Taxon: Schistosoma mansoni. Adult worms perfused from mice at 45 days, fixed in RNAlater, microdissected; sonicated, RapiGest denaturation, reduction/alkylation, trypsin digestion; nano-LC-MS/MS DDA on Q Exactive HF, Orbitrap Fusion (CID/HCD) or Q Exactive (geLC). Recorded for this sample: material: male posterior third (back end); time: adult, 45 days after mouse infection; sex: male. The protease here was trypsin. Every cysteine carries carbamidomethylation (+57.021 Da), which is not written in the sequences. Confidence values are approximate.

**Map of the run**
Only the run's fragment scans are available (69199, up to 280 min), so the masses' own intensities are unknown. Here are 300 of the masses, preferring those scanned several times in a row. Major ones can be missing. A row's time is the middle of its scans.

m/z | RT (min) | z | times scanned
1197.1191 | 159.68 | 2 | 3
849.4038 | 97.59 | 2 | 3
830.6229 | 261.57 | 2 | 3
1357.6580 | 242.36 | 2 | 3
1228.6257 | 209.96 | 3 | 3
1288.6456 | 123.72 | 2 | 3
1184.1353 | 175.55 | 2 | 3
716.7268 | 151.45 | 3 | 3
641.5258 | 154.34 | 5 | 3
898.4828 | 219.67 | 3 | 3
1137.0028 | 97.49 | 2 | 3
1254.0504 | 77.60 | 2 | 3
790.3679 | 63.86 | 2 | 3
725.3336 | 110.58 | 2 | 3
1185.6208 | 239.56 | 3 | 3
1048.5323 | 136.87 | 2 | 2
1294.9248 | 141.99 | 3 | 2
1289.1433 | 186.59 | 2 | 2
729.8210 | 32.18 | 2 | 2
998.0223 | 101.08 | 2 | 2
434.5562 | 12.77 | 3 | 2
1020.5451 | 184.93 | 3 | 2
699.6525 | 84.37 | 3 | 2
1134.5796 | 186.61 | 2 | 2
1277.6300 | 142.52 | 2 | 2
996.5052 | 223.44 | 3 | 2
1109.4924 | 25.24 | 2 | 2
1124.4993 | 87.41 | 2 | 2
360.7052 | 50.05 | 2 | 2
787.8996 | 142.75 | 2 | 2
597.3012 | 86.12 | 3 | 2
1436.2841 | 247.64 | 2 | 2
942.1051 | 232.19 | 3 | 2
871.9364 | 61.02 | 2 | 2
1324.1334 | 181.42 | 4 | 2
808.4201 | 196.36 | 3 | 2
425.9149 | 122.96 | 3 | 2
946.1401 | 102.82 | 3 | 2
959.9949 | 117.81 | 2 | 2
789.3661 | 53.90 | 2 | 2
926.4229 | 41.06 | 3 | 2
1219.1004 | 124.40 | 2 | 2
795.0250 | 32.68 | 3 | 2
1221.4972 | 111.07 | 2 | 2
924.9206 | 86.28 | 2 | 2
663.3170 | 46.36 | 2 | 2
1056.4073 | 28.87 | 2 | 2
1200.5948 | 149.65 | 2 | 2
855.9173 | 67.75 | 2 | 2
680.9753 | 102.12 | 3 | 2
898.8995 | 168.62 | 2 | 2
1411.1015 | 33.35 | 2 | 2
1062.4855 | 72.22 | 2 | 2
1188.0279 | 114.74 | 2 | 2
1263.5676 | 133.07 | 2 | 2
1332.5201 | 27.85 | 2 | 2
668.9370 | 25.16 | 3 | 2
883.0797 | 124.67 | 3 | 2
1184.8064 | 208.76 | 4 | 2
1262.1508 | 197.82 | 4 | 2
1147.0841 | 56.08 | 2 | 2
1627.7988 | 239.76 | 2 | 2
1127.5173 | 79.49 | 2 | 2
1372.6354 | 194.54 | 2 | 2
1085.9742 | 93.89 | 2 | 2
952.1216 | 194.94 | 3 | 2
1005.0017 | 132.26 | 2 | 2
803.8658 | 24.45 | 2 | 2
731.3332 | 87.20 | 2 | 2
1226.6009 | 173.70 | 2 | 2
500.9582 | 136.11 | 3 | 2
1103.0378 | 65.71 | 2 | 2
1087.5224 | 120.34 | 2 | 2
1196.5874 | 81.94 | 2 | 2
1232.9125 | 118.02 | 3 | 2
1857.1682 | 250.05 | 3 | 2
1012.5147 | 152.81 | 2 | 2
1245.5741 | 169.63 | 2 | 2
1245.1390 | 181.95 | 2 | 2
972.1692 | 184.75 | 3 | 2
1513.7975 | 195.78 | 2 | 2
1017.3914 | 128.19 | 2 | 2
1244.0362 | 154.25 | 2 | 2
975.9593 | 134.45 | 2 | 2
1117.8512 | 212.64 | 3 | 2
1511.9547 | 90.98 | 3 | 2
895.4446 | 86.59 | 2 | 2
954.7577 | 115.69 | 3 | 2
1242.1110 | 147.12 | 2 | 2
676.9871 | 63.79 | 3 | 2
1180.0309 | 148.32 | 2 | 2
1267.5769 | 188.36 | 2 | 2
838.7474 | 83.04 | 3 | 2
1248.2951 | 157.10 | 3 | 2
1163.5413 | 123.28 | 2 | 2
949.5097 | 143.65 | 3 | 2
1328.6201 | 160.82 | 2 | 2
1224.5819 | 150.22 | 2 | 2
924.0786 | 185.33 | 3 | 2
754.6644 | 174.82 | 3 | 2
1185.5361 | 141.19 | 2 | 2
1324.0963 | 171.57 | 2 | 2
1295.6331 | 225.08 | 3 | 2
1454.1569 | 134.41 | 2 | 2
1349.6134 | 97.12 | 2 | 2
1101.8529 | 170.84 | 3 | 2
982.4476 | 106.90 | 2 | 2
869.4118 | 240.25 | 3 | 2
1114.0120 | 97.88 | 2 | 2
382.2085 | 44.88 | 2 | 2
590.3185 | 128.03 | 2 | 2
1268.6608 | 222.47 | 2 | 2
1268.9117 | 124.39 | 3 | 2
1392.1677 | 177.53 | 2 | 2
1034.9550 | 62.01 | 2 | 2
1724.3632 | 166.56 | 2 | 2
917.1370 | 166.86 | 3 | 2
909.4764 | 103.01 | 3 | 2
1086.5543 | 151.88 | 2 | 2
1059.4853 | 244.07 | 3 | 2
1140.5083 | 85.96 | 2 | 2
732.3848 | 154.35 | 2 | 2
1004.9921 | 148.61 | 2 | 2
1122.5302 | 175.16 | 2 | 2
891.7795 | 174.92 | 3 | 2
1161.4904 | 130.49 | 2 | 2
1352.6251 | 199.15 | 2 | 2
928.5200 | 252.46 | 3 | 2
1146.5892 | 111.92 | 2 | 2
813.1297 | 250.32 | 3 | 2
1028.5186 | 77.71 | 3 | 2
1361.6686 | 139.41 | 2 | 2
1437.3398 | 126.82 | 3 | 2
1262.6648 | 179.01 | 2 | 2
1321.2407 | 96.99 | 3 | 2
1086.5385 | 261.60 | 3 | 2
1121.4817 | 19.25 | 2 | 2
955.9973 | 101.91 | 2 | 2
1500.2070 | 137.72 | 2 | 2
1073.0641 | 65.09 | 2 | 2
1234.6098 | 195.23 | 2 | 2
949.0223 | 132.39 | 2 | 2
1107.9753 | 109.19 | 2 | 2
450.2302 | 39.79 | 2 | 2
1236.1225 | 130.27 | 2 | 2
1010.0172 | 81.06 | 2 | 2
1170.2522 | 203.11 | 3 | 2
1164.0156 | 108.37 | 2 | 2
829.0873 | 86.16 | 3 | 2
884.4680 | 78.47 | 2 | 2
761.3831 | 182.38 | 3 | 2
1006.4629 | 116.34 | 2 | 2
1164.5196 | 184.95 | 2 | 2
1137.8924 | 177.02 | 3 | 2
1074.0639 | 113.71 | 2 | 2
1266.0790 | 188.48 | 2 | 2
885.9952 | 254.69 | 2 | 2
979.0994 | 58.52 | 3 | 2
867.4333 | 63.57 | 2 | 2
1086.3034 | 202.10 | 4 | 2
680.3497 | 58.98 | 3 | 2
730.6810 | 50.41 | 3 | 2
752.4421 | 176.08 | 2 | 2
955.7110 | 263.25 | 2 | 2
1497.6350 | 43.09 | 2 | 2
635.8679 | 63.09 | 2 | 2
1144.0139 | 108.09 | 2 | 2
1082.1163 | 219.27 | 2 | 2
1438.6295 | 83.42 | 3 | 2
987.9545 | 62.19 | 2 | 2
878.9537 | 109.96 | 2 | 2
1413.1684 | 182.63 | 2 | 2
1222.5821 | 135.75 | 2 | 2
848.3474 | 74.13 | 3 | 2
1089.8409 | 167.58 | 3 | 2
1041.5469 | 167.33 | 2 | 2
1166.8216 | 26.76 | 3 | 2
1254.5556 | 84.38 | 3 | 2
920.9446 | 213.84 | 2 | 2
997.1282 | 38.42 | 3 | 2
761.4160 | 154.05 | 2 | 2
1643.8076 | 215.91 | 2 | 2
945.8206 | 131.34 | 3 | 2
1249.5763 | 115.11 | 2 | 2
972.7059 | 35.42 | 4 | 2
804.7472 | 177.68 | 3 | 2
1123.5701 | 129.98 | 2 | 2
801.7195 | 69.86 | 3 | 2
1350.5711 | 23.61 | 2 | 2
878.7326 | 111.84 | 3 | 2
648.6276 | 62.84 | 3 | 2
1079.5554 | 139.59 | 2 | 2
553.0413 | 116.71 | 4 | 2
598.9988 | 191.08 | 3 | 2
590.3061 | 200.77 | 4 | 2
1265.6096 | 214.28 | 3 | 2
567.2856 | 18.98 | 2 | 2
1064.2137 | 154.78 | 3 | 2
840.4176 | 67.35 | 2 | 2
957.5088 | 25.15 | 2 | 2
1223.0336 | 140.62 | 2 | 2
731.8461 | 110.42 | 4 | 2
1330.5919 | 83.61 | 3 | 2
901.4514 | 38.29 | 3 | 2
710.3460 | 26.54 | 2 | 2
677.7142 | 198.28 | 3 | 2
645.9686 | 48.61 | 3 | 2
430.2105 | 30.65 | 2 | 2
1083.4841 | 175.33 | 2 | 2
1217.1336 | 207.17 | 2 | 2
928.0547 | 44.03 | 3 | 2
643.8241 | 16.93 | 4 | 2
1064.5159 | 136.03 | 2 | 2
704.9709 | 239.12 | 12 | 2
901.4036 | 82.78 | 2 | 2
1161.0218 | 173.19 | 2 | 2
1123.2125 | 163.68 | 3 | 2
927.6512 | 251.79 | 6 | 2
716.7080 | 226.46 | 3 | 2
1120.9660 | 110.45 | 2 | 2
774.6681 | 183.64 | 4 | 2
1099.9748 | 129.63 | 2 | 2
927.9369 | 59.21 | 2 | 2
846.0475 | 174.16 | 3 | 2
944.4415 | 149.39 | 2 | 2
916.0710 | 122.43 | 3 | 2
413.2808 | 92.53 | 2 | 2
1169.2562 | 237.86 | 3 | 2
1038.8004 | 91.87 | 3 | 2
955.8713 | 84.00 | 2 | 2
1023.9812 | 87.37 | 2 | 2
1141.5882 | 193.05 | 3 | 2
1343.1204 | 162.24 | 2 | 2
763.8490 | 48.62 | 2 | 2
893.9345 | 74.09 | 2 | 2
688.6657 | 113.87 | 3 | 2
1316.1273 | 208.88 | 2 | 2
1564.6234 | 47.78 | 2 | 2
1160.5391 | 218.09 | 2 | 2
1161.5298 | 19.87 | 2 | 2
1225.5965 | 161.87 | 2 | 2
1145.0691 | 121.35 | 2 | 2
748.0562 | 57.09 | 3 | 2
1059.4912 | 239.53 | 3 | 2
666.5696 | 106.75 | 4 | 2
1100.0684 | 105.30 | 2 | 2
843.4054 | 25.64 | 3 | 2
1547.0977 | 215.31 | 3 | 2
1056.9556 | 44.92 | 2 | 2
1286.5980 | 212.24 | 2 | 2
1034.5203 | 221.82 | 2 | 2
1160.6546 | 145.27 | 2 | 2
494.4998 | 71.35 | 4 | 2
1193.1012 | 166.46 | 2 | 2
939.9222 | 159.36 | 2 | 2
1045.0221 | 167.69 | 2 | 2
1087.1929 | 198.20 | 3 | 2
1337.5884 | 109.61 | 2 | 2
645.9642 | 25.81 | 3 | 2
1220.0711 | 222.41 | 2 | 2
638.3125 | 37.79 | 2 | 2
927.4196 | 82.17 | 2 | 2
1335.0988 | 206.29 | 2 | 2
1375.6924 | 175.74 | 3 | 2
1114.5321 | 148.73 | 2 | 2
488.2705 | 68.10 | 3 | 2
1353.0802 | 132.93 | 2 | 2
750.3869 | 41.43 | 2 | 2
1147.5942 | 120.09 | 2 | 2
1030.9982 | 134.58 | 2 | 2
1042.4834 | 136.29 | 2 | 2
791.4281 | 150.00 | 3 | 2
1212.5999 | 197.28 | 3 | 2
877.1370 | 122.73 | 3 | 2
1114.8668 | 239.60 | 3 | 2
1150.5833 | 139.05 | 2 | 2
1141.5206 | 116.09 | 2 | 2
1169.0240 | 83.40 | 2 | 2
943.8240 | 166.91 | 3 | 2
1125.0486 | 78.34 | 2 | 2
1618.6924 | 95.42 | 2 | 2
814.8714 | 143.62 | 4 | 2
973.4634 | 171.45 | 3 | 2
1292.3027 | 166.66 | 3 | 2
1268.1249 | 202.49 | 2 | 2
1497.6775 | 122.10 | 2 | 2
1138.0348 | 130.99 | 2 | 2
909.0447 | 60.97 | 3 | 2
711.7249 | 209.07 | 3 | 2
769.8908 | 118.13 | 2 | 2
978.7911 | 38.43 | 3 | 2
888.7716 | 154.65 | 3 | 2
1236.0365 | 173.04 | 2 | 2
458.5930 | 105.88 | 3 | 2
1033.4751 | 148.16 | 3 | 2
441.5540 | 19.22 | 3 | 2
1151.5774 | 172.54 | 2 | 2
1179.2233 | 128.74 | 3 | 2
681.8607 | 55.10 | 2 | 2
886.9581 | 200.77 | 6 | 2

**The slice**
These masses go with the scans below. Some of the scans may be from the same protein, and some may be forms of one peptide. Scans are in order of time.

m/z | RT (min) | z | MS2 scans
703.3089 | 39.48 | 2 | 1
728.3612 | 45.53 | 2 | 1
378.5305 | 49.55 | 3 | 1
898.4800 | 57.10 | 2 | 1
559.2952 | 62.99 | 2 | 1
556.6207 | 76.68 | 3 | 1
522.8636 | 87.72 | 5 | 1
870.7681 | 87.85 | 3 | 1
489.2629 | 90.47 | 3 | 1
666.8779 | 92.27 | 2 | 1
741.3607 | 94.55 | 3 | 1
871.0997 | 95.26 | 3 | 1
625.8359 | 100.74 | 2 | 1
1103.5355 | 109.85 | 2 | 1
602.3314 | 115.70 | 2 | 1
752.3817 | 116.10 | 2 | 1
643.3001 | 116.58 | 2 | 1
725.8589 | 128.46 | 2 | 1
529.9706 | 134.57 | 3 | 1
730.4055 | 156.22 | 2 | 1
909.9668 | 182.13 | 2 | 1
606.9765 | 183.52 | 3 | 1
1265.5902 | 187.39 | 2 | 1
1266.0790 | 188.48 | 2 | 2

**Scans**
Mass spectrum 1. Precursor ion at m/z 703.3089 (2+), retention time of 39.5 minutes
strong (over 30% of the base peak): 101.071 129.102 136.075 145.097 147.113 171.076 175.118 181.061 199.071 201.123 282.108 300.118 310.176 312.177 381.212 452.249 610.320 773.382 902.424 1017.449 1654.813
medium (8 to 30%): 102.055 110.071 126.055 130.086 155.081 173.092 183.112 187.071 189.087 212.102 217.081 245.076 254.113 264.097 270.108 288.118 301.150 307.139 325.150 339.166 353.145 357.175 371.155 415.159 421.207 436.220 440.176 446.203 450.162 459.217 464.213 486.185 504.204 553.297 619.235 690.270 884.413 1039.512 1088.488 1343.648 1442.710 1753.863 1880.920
First choice: ESTADEYGTAAYK (prob. 99%)
Annotated peaks:
ion	m/z
a1	102.055
y1-18	129.102
y1-17	130.086
immonium Y	136.075
int(TA-28)	145.097
y1	147.113
int(TA-18)	155.081
int(TA)	173.092
int(AD)	187.071
a2	189.087
b2-18	199.071
b2	217.081
int(DE)	245.076
int(TAD-18)	270.108
int(TAD)	288.118
b3-18	300.118
int(GTAA)	301.150
y2	310.176
b4-18	371.155
y3	381.212
y4	452.249
b5-18	486.185
y5	553.297
y6	610.320
y7	773.382
y8-18	884.413
y8	902.424
y9	1017.449
y10	1088.488

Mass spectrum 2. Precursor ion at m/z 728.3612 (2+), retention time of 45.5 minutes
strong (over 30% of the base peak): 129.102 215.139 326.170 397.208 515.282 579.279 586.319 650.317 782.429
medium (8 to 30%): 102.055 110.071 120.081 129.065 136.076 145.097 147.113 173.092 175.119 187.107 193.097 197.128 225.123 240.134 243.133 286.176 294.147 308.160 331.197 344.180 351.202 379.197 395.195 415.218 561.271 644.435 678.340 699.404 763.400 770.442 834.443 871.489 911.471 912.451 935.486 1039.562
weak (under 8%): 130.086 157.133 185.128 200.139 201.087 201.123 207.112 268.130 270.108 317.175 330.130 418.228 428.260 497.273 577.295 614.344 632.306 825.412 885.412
First choice: ESAEKEPAWGPVR (prob. 90%)
Annotated peaks:
ion	m/z
a1	102.055
y1	175.119
b3-18	270.108
y4	428.260
y5	614.344
b12-18^2	632.306
y7	782.429
y8	911.471
y9	1039.562

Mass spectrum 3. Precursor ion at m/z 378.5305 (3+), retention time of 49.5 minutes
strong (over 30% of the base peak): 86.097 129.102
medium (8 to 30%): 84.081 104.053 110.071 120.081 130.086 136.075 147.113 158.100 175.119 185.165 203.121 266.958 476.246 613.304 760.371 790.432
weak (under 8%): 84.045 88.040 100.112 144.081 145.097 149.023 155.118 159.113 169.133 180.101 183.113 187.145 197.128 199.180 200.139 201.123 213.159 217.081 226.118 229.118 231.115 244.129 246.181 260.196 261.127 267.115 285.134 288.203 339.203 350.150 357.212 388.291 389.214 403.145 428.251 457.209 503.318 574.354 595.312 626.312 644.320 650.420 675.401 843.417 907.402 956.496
First choice: LLM(+15.99)FHSVDR (prob. 99%)
Annotated peaks:
ion	m/z
immonium L/I	86.097
immonium D	88.040
immonium M	104.053
immonium H	110.071
immonium F	120.081
y1	175.119
a2	199.180
int(LM(+15.99))	261.127
int(FH)	285.134
y3	389.214
y4	476.246
y5	613.304
y6	760.371
y7	907.402
y8-64	956.496
Probably co-isolated: MVLDTADKLK, charge 3, m/z 378.55; its peaks: y1 147.113, b2 231.115, y2 260.196, y3 388.291, y4 503.318, y5 574.354, y6 675.401, y7 790.432

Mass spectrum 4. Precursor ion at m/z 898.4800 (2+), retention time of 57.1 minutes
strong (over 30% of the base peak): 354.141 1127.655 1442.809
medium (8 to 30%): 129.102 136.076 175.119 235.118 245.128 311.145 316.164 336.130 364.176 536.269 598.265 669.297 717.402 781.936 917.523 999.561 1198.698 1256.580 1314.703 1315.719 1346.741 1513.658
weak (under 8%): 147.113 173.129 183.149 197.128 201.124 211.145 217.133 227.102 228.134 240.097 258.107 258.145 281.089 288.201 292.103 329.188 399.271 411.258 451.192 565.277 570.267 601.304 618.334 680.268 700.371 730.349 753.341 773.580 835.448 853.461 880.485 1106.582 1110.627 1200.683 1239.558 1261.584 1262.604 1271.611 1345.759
First choice: TDHPFAPITVVSNNRK (prob. 99%)
Annotated peaks:
ion	m/z
y1-18	129.102
y1	147.113
int(TV-28)	173.129
int(PI-28)	183.149
int(TV)	201.124
int(PI)	211.145
int(PF-28)	217.133
int(HP)	235.118
int(PF)	245.128
int(PFA)	316.164
b3-18	336.130
b3	354.141
int(PITV)	411.258
b4	451.192
a5	570.267
b5	598.265
y5-17	601.304
y5	618.334
b6	669.297
y6-17	700.371
y6	717.402
y14-17^2	781.936
y8	917.523
y10-17	1110.627
y10	1127.655
y11	1198.698
y12	1345.759
y13	1442.809

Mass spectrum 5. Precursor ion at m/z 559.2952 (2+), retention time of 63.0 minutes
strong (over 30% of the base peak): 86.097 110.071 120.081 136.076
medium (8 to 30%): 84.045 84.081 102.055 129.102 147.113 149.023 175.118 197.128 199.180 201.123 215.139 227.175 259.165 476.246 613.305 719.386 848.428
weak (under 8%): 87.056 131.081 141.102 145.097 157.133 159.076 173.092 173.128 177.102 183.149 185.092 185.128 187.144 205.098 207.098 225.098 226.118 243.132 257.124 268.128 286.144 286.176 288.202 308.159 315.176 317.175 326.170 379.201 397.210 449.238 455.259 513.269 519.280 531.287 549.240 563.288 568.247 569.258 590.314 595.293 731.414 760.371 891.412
Compared with scan 3, the neutral mass is about 15.99 Da lighter. The peaks in common include that scan's y1, y4, y5 and y6. Shifted by that mass: that scan's y7 to 891.412.
First choice: LLMFHSVDR (prob. 99%)
Annotated peaks:
ion	m/z
immonium L/I	86.097
immonium H	110.071
immonium F	120.081
y1	175.118
a2	199.180
int(HS)	225.098
b2	227.175
y4	476.246
y5-18	595.293
y5	613.305
y6	760.371
y7	891.412

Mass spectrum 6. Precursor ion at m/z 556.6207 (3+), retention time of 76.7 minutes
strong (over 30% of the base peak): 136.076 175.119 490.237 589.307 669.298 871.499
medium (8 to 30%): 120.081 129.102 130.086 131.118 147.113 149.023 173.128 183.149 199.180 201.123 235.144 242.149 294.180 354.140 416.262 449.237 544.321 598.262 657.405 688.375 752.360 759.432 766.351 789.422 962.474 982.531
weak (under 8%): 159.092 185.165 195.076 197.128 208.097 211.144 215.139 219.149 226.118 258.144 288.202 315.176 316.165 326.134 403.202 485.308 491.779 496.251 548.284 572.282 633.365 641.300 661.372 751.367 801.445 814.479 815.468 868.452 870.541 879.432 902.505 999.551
Against scan 4, this peptide measures about 128.11 Da lighter. Shared peaks include scan 4's b3, b5 and b6. Moved by the same mass: that scan's y5 to 490.237 (y4 here), y6 to 589.307 (y5 here), y8 to 789.422 (y7 here), y10 to 999.551 (y9 here).
First choice: TDHPFAPITVVSNNR (prob. 99%)
Annotated peaks:
ion	m/z
immonium F	120.081
y1	175.119
int(PFA)	316.165
b3	354.140
y3	403.202
y4	490.237
y5-17	572.282
y5	589.307
b5	598.262
a6	641.300
b6	669.298
y6	688.375
b7	766.351
y7	789.422
b8	879.432
y8	902.505
b9-18	962.474
y9-17	982.531
y9	999.551

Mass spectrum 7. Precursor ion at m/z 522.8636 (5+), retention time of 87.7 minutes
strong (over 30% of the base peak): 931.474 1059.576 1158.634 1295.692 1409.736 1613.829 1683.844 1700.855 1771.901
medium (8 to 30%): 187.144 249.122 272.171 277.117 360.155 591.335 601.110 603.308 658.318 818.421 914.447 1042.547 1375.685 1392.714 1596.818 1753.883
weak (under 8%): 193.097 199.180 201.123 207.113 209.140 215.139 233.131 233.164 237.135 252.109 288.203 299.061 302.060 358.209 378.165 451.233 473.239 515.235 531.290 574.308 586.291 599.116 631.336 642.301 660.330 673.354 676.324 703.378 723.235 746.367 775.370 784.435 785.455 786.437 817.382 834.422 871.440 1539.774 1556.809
First choice: FETLAGGYASGFNHVKPNEYRPR (prob. 99%)
Annotated peaks:
ion	m/z
int(TL-28)	187.144
int(HV-28)	209.140
int(TL)	215.139
int(HV)	237.135
a2	249.122
int(NH)	252.109
y2	272.171
b2	277.117
b3-18	360.155
b3	378.165
b4-18	473.239
y4-17	574.308
y4	591.335
b7-18	658.318
b7	676.324
y6	834.422
y7-17	914.447
y7	931.474
y8-17	1042.547
y8	1059.576
y9	1158.634
y10	1295.692
y11-17	1392.714
y11	1409.736
y12-17	1539.774
y12	1556.809
y13-17	1596.818
y13	1613.829
y14-17	1683.844
y14	1700.855
y15-18	1753.883
y15	1771.901

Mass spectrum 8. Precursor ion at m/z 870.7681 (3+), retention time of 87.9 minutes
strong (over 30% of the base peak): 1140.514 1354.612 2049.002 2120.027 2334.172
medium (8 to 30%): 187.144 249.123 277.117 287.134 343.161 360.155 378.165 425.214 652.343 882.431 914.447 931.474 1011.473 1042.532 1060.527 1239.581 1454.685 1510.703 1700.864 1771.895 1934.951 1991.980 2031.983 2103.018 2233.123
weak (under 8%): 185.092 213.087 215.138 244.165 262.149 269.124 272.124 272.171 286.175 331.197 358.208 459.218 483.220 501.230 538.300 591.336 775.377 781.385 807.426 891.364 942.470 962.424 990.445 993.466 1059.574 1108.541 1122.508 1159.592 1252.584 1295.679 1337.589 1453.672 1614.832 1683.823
Same neutral mass as scan 7, in a different charge state and at about the same time. The peaks in common include scan 7's b2, b3, y2, y4, y7, y8, y14 and y15.
First choice: FETLAGGYASGFNHVKPNEYRPR (prob. 99%)
Annotated peaks:
ion	m/z
int(TL-28)	187.144
int(TL)	215.138
a2	249.123
y2	272.171
b2	277.117
int(TLA)	286.175
b3-18	360.155
b3	378.165
y4	591.336
y13^2	807.426
y7-17	914.447
y7	931.474
y8-17	1042.532
y8	1059.574
y19^2	1060.527
y20-17^2	1108.541
y14-17	1683.823
y14	1700.864
y15	1771.895
y16	1934.951
y17	1991.980
y18-17	2031.983
y18	2049.002
y19-17	2103.018
y19	2120.027
y20	2233.123
y21	2334.172
Probably co-isolated: SAAGVDVEETENLYSR, charge 2, m/z 870.41; its peaks: y2 262.149, b4 287.134, y3 425.214, b6 501.230, y4 538.300, y5 652.343, y6 781.385, y7 882.431, y8 1011.473, y9 1140.514, y10 1239.581, y11 1354.612, y12 1453.672, y13 1510.703

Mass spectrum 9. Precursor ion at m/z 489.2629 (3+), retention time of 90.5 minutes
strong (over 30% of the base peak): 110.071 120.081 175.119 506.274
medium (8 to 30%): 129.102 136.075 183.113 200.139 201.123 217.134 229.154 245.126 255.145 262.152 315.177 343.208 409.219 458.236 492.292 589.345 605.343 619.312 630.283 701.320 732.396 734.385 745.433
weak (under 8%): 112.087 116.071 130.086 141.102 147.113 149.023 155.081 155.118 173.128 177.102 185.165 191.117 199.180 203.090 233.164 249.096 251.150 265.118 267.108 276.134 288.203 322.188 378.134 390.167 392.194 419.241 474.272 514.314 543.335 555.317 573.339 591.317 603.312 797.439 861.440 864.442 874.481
First choice: KTM(+15.99)ELIEVPFSR (prob. 99%)
Annotated peaks:
ion	m/z
immonium R-17	112.087
immonium F	120.081
y1	175.119
y2-17	245.126
y2	262.152
int(TM(+15.99)E)	378.134
int(M(+15.99)EL)	390.167
y3-17	392.194
y3	409.219
y4	506.274
b5-64	555.317
a5	591.317
y5	605.343
b5	619.312
b6	732.396
y6	734.385
b7-64	797.439
b7	861.440

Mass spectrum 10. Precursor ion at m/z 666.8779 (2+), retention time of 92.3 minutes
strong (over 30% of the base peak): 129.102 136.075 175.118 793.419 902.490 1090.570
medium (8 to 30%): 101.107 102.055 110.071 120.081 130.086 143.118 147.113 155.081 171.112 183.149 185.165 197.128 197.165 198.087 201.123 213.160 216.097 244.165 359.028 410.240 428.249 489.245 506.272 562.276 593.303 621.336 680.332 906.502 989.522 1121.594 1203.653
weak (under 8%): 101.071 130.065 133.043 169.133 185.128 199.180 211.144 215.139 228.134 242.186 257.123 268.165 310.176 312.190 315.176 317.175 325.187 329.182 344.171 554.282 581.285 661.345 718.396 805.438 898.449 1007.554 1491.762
First choice: KITSPTLMVWR with an M+1 precursor (prob. 99%)
Annotated peaks:
ion	m/z
a1	101.107
y1	175.118
b2	242.186
y2-17	344.171
y6	805.438
y7	902.490
y8	989.522
y9	1090.570
y10	1203.653

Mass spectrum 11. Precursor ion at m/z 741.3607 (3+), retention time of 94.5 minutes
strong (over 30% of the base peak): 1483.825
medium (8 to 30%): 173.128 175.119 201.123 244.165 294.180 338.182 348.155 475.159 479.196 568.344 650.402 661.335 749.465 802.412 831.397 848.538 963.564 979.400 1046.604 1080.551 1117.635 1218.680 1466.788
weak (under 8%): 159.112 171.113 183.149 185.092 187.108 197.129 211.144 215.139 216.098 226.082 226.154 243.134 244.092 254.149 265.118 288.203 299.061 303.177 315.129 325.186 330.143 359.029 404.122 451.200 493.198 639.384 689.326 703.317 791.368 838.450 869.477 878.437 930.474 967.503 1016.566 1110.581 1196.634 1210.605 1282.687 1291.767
First choice: VSDESGKM(+15.99)EISLVCENALPK (prob. 90%)
Annotated peaks:
ion	m/z
a2	159.112
b2	187.108
y2-18	226.154
y2	244.165
b7	703.317
y7	831.397
y8	930.474
b9	979.400

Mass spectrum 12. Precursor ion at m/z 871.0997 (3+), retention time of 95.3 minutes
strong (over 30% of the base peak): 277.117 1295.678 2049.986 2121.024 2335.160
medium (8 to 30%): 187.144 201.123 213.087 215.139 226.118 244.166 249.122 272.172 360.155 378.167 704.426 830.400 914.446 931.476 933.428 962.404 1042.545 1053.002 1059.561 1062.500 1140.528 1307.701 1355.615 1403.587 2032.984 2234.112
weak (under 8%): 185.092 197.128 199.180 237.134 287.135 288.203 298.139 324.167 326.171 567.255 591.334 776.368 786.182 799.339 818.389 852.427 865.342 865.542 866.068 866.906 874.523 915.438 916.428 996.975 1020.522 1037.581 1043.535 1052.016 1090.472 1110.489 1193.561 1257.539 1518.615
Compared with scan 8, this peptide measures about 0.99 Da heavier. The peaks in common include that scan's b2, b3, y2, y4, y7 and y8. Shifted by that mass: that scan's y18 to 2049.986, y19 to 2121.024, y20 to 2234.112, y21 to 2335.160.
First choice: FETLAGGYASGFN(+0.98)HVKPNEYRPR (prob. 80%); or something else (prob. 20%)
Annotated peaks:
ion	m/z
int(TL-28)	187.144
int(TL-18)	197.128
int(TL)	215.139
int(HV)	237.134
a2	249.122
y2	272.172
b2	277.117
b3-18	360.155
b3	378.167
y4	591.334
y7-17	914.446
y7	931.476
y17^2	996.975
y8-17	1042.545
y19-18^2	1052.016
y8	1059.561
y10	1295.678
y18-17	2032.984
y18	2049.986
y19	2121.024
y20	2234.112
y21	2335.160

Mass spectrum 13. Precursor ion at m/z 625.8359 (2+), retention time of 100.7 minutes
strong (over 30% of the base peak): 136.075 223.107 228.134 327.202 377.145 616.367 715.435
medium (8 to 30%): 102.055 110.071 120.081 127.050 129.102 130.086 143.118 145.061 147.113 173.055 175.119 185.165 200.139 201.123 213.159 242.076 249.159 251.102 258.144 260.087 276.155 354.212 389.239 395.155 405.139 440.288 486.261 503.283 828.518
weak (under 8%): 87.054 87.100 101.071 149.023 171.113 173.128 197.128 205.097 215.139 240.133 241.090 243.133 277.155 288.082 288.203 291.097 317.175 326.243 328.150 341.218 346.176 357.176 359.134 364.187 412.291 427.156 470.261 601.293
First choice: GDSYIVLNIEK (prob. 99%)
Annotated peaks:
ion	m/z
immonium N	87.054
immonium E	102.055
y1-18	129.102
y1-17	130.086
immonium Y	136.075
a2	145.061
y1	147.113
b2	173.055
int(IV-28)	185.165
int(LN-28)	200.139
int(IV)	213.159
int(IE-28)	215.139
int(SY-28)	223.107
int(LN)	228.134
b3-18	242.076
int(IE)	243.133
int(YI-28)	249.159
int(SY)	251.102
y2-18	258.144
b3	260.087
y2	276.155
int(YI)	277.155
int(IVL)	326.243
int(VLN)	327.202
int(LNI)	341.218
int(SYI-18)	346.176
int(NIE)	357.176
int(SYI)	364.187
y3	389.239
b4-18	405.139
int(IVLN)	440.288
int(LNIE)	470.261
y4	503.283
y5	616.367
y6	715.435
y7	828.518

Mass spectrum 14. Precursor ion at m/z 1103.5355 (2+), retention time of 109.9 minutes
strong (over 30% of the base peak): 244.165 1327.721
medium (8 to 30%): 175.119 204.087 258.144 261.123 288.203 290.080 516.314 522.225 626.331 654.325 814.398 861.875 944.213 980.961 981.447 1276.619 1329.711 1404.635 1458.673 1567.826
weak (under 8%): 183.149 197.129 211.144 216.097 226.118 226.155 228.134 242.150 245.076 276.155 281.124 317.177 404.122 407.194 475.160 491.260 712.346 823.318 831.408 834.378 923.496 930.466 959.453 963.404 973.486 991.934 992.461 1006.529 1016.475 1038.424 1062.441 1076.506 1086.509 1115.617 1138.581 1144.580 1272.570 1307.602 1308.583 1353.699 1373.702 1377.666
Relative to scan 11, this peptide measures about 16.00 Da lighter. The peaks in common include scan 11's y2, y7 and y8. Shifted by that mass: that scan's b9 to 963.404.
First choice: VSDESGKMEISLVCENALPK (prob. 90%)
Annotated peaks:
ion	m/z
y2-18	226.155
y2	244.165
y7-17	814.398
y7	831.408
b8	834.378
y8	930.466
b9	963.404
b10	1076.506
b12	1276.619

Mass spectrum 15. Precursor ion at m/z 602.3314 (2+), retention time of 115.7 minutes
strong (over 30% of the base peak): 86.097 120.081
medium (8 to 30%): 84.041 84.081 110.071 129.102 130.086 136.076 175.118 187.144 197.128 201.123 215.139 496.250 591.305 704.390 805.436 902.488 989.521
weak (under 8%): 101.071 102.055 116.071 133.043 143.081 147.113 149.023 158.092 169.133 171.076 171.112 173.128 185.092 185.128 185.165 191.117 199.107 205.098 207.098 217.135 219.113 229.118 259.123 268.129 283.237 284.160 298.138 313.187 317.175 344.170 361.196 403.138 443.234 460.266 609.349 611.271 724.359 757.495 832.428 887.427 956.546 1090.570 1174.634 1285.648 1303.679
First choice: ITSPTLMVWR (prob. 99%)
Annotated peaks:
ion	m/z
immonium L/I	86.097
y1-17	158.092
int(PT-28)	171.112
y1	175.118
int(SP)	185.092
a2	187.144
b2-18	197.128
int(PT)	199.107
b2	215.139
b3-18	284.160
y2-17	344.170
y2	361.196
y3-17	443.234
y3	460.266
y4	591.305
y5	704.390
y6	805.436
y7	902.488
y8	989.521
y9	1090.570

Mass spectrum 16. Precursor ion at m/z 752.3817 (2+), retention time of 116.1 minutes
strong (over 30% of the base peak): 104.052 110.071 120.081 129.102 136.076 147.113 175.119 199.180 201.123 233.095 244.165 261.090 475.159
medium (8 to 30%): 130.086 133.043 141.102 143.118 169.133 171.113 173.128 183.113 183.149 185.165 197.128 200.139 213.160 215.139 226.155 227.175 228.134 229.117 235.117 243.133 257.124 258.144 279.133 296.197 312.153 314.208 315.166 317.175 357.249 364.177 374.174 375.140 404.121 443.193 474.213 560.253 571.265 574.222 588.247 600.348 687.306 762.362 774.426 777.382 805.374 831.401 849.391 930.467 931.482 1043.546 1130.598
Relative to scan 14, the neutral mass is about 702.31 Da lighter. The peaks in common include scan 14's y2, y7 and y8. Moved by the same mass: scan 14's b9 to 261.090 (b2 here).
First choice: MEISLVCENALPK (prob. 99%)
Annotated peaks:
ion	m/z
immonium M	104.052
y1-18	129.102
y1-17	130.086
immonium C(cam)	133.043
y1	147.113
y2-18	226.155
a2	233.095
y2	244.165
b2	261.090
int(ISL-18)	296.197
int(ISL)	314.208
y3	357.249
b3	374.174
int(CEN)	404.121
b4-18	443.193
int(CENA)	475.159
y7	831.401
y8	930.467
y9	1043.546

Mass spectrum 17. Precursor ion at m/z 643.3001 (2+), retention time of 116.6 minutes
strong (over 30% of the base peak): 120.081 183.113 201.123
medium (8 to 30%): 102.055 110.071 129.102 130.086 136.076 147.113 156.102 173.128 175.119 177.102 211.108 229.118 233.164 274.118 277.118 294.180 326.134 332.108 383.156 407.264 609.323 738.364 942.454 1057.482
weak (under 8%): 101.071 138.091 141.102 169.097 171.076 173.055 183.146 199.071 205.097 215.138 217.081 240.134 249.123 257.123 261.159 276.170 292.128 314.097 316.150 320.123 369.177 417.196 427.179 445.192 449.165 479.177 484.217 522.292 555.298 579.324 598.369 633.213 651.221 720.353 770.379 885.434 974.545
First choice: EVDGFESDLFK (prob. 99%)
Annotated peaks:
ion	m/z
a1	102.055
immonium F	120.081
y1-18	129.102
y1-17	130.086
y1	147.113
int(DG)	173.055
int(GF-28)	177.102
int(ES-18)	199.071
a2	201.123
int(GF)	205.097
b2-18	211.108
int(ES)	217.081
b2	229.118
int(LF-28)	233.164
int(FE-28)	249.123
int(LF)	261.159
y2-18	276.170
int(FE)	277.118
y2	294.180
int(ESD-18)	314.097
a3	316.150
int(DGF)	320.123
b3-18	326.134
int(ESD)	332.108
b4-18	383.156
y3	407.264
int(ESDL)	445.192
int(DGFE)	449.165
int(FESD)	479.177
y4	522.292
y5	609.323
y6-18	720.353
y6	738.364
y7	885.434
y8	942.454
y9	1057.482

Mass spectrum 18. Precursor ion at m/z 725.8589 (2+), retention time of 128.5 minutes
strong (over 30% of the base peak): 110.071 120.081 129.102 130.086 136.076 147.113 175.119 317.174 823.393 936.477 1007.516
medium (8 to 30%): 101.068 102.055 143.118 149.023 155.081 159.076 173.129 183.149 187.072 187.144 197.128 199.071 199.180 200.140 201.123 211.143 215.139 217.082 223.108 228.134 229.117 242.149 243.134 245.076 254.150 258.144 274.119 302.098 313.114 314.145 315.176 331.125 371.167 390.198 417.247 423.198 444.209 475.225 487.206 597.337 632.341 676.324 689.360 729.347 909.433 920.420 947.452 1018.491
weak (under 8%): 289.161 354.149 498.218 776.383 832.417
First choice: DTNLALFGSDIER (prob. 99%)
Annotated peaks:
ion	m/z
immonium E	102.055
immonium F	120.081
y1	175.119
b2-18	199.071
b2	217.082
b3-18	313.114
b3	331.125
y3	417.247
b4	444.209
b5-17	498.218
y6	676.324
y7	823.393
b8	832.417
y8	936.477
y9	1007.516

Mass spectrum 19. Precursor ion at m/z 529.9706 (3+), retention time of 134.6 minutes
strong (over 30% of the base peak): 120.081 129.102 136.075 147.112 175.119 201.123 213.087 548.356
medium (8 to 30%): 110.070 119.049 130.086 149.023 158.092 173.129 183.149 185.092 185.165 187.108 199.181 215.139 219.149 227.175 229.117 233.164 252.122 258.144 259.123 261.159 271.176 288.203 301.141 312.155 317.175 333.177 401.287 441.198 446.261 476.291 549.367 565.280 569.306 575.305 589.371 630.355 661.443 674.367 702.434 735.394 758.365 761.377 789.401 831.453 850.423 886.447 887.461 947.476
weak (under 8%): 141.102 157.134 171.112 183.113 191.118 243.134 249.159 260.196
First choice: KFISLLPDVEIGEK (prob. 99%)
Annotated peaks:
ion	m/z
immonium F	120.081
y1-18	129.102
y1-17	130.086
y1	147.112
y2-18	258.144
int(PDV)	312.155
y3	333.177
int(PDVE)	441.198
y4	446.261
b4	476.291
y5	575.305
b5	589.371
y6	674.367
y7	789.401
y8	886.447

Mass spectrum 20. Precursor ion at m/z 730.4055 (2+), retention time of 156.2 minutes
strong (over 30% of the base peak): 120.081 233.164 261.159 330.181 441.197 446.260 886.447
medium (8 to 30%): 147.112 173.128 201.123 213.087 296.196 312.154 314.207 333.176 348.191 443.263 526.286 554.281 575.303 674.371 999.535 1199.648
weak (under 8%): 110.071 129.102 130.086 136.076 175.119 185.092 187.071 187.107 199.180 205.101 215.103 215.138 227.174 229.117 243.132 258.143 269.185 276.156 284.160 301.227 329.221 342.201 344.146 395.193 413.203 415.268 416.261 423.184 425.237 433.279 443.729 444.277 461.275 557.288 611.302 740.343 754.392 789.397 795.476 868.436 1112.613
Relative to scan 19, the neutral mass is about 128.09 Da lighter. Recurring here: that scan's y1, y3, y4, y5, y6, y7 and y8. Moved by the same mass: scan 19's b4 to 348.191 (b3 here), b5 to 461.275 (b4 here).
First choice: FISLLPDVEIGEK (prob. 99%)
Annotated peaks:
ion	m/z
immonium F	120.081
y1-18	129.102
y1-17	130.086
y1	147.112
int(IS-28)	173.128
int(PD-28)	185.092
int(GE)	187.071
int(DV-28)	187.107
int(LL-28)	199.180
int(IS)	201.123
int(PD)	213.087
int(DV)	215.103
int(EI-28)	215.138
int(LL)	227.174
int(VE)	229.117
a2	233.164
int(EI)	243.132
y2-18	258.143
b2	261.159
y2	276.156
int(ISL-18)	296.196
int(PDV)	312.154
int(ISL)	314.207
b3-18	330.181
y3	333.176
int(VEI)	342.201
int(DVE)	344.146
b3	348.191
int(LPDV)	425.237
a4	433.279
int(PDVE)	441.197
b4-18	443.263
y8^2	443.729
y4	446.260
b4	461.275
int(PDVEI)	554.281
y5-18	557.288
y5	575.303
int(PDVEIG)	611.302
y6	674.371
y7	789.397
y8-18	868.436
y8	886.447
y9	999.535
y10	1112.613
y11	1199.648

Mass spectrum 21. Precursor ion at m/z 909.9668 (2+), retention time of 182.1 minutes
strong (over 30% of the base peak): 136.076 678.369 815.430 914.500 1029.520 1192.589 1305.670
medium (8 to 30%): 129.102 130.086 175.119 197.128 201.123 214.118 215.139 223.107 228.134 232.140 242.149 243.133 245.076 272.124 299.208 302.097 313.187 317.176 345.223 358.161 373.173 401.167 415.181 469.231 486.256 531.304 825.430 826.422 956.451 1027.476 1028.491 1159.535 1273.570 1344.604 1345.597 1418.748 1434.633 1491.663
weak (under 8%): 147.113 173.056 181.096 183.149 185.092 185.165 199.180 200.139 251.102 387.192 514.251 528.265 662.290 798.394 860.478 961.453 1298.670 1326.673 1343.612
First choice: VGDELLYDVHFWIGR (prob. 90%)
Annotated peaks:
ion	m/z
a2	129.102
immonium Y	136.076
int(GD)	173.056
y1	175.119
int(EL-28)	215.139
y2	232.140
int(EL)	243.133
int(DE)	245.076
b3	272.124
int(GDE)	302.097
y3	345.223
int(DEL)	358.161
a4	373.173
b4	401.167
int(GDEL)	415.181
a5	486.256
b5	514.251
y4	531.304
y5	678.369
y6	815.430
y7	914.500
y8	1029.520
y9	1192.589
y10	1305.670
y11	1418.748

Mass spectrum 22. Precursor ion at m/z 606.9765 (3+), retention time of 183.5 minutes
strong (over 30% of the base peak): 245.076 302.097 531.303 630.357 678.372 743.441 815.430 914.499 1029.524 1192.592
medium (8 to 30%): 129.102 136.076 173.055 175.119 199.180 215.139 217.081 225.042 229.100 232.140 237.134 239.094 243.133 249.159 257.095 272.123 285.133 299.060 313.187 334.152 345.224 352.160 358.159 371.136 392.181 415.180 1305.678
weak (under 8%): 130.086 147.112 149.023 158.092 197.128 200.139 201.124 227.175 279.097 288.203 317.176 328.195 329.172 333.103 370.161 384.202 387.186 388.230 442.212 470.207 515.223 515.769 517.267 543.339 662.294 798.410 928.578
The same neutral mass as scan 21, at another charge. Recurring here: that scan's y3, y4, y5, y6, y7, y8, y9 and y10.
First choice: VGDELLYDVHFWIGR (prob. 99%)
Annotated peaks:
ion	m/z
a2	129.102
immonium Y	136.076
y1-17	158.092
int(GD)	173.055
y1	175.119
int(LL-28)	199.180
int(EL-28)	215.139
int(DE-28)	217.081
int(LL)	227.175
y2	232.140
int(VH)	237.134
int(EL)	243.133
int(DE)	245.076
b3	272.123
int(YD)	279.097
int(HF)	285.133
int(GDE)	302.097
y3-17	328.195
int(FW)	334.152
y3	345.224
int(DVH)	352.160
int(DEL)	358.159
int(VHF)	384.202
int(LYD)	392.181
int(GDEL)	415.180
int(YDVH)	515.223
y4	531.303
y5	678.372
y6-17	798.410
y6	815.430
y7	914.499
y8	1029.524
y9	1192.592
y10	1305.678

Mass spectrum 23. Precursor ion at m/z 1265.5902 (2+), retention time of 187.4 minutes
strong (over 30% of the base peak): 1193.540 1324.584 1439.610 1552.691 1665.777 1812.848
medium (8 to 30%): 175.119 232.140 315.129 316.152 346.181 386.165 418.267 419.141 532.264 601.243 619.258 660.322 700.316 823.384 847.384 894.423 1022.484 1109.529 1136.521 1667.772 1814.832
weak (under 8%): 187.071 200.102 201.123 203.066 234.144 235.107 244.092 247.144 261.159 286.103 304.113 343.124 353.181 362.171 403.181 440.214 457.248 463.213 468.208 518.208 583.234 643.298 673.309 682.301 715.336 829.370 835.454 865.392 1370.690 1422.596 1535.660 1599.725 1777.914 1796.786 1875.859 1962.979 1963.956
First choice: SLDSTDVFILDMGNQAYQWNGR (prob. 99%)
Annotated peaks:
ion	m/z
y1	175.119
int(QA)	200.102
b2	201.123
int(DS)	203.066
y2	232.140
int(AY)	235.107
int(VF)	247.144
int(FI)	261.159
int(DST-18)	286.103
int(DST)	304.113
b3	316.152
y3	346.181
int(DVF)	362.171
b4	403.181
int(DSTD)	419.141
y4	532.264
b6-18	601.243
b6	619.258
y5-17	643.298
y5	660.322
b7-18	700.316
y6	823.384
b8-18	847.384
b8	865.392
y7	894.423
y8	1022.484
y9	1136.521
y10	1193.540
y11	1324.584
y12-17	1422.596
y12	1439.610
y13-17	1535.660
y13	1552.691
y14	1665.777
y15	1812.848

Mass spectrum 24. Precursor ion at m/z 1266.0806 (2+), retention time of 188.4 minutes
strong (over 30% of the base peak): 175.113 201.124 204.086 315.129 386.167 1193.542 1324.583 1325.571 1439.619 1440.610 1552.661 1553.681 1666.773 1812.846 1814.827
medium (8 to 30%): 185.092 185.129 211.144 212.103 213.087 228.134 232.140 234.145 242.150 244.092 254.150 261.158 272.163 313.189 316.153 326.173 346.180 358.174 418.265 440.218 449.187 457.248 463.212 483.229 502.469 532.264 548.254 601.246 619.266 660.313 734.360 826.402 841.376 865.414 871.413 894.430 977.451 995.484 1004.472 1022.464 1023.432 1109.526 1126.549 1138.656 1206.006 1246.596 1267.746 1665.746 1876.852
First choice: unknown

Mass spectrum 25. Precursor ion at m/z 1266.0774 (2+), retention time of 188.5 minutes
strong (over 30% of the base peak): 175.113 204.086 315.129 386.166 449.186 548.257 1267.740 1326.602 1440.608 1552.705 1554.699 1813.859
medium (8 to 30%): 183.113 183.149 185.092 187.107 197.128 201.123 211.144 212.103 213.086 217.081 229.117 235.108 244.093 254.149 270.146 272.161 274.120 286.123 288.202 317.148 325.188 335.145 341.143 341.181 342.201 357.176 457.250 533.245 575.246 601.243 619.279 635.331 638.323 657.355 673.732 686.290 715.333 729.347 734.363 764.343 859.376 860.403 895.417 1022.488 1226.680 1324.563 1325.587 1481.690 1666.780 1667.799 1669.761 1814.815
Relative to scan 23, this peptide measures about 0.97 Da heavier. Shared peaks include that scan's b2. Shifted by that mass: that scan's y4 to 533.245, y7 to 895.417, y11 to 1325.587, y12 to 1440.608, y14 to 1666.780.
First choice: SLDSTDVFILDMGNQAYQWN(+0.98)GR (prob. 60%); or something else (prob. 40%)
Annotated peaks:
ion	m/z
b2-18	183.113
b2	201.123
y4	533.245
b6-18	601.243
y7	895.417
y11	1325.587
y12	1440.608
y14	1666.780
y15	1813.859

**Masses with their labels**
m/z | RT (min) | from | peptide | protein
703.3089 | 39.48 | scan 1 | ESTADEYGTAAYK | Putative gelsolin (G4VIJ1)
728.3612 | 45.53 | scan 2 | ESAEKEPAWGPVR | Putative gelsolin (G4VIJ1)
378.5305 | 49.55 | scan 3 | LLM(+15.99)FHSVDR | Putative gelsolin (G4VIJ1)
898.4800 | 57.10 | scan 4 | TDHPFAPITVVSNNRK | Putative gelsolin (G4VIJ1)
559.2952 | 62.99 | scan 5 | LLMFHSVDR | Putative gelsolin (G4VIJ1)
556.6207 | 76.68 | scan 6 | TDHPFAPITVVSNNR | Putative gelsolin (G4VIJ1)
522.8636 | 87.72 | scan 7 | FETLAGGYASGFNHVKPNEYRPR | Putative gelsolin (G4VIJ1)
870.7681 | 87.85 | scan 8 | FETLAGGYASGFNHVKPNEYRPR | Putative gelsolin (G4VIJ1)
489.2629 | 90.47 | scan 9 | KTM(+15.99)ELIEVPFSR | Putative gelsolin (G4VIJ1)
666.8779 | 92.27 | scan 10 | KITSPTLMVWR with an M+1 precursor | Putative gelsolin (G4VIJ1)
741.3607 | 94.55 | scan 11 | VSDESGKM(+15.99)EISLVCENALPK | Putative gelsolin (G4VIJ1)
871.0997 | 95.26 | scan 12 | FETLAGGYASGFN(+0.98)HVKPNEYRPR (uncertain) | Putative gelsolin (G4VIJ1), if the peptide is right
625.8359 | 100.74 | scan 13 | GDSYIVLNIEK | Putative gelsolin (G4VIJ1)
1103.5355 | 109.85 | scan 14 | VSDESGKMEISLVCENALPK | Putative gelsolin (G4VIJ1)
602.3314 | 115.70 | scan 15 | ITSPTLMVWR | Putative gelsolin (G4VIJ1)
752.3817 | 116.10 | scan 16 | MEISLVCENALPK | Putative gelsolin (G4VIJ1)
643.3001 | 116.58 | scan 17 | EVDGFESDLFK | Putative gelsolin (G4VIJ1)
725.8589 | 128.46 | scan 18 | DTNLALFGSDIER | Putative gelsolin (G4VIJ1)
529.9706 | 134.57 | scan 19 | KFISLLPDVEIGEK | Putative gelsolin (G4VIJ1)
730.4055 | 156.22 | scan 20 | FISLLPDVEIGEK | Putative gelsolin (G4VIJ1)
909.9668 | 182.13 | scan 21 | VGDELLYDVHFWIGR | Putative gelsolin (G4VIJ1)
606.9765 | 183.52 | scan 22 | VGDELLYDVHFWIGR | Putative gelsolin (G4VIJ1)
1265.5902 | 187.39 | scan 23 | SLDSTDVFILDMGNQAYQWNGR | Putative gelsolin (G4VIJ1)
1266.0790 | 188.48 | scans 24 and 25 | SLDSTDVFILDMGNQAYQWN(+0.98)GR (uncertain) | Putative gelsolin (G4VIJ1), if the peptide is right

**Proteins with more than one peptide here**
- Scans 1, 2, 3, 4, 5, 6, 7, 8, 9, 10, 11, 13, 14, 15, 16, 17, 18, 19, 20, 21, 22 and 23: 18 peptides of Putative gelsolin (G4VIJ1). These scans cover residues 14-26, 31-54, 74-112, 129-139, 145-188, 190-211, 251-264, 277-296 and 340-355 of its 364 residues. Scans 12 and 25 may belong here too.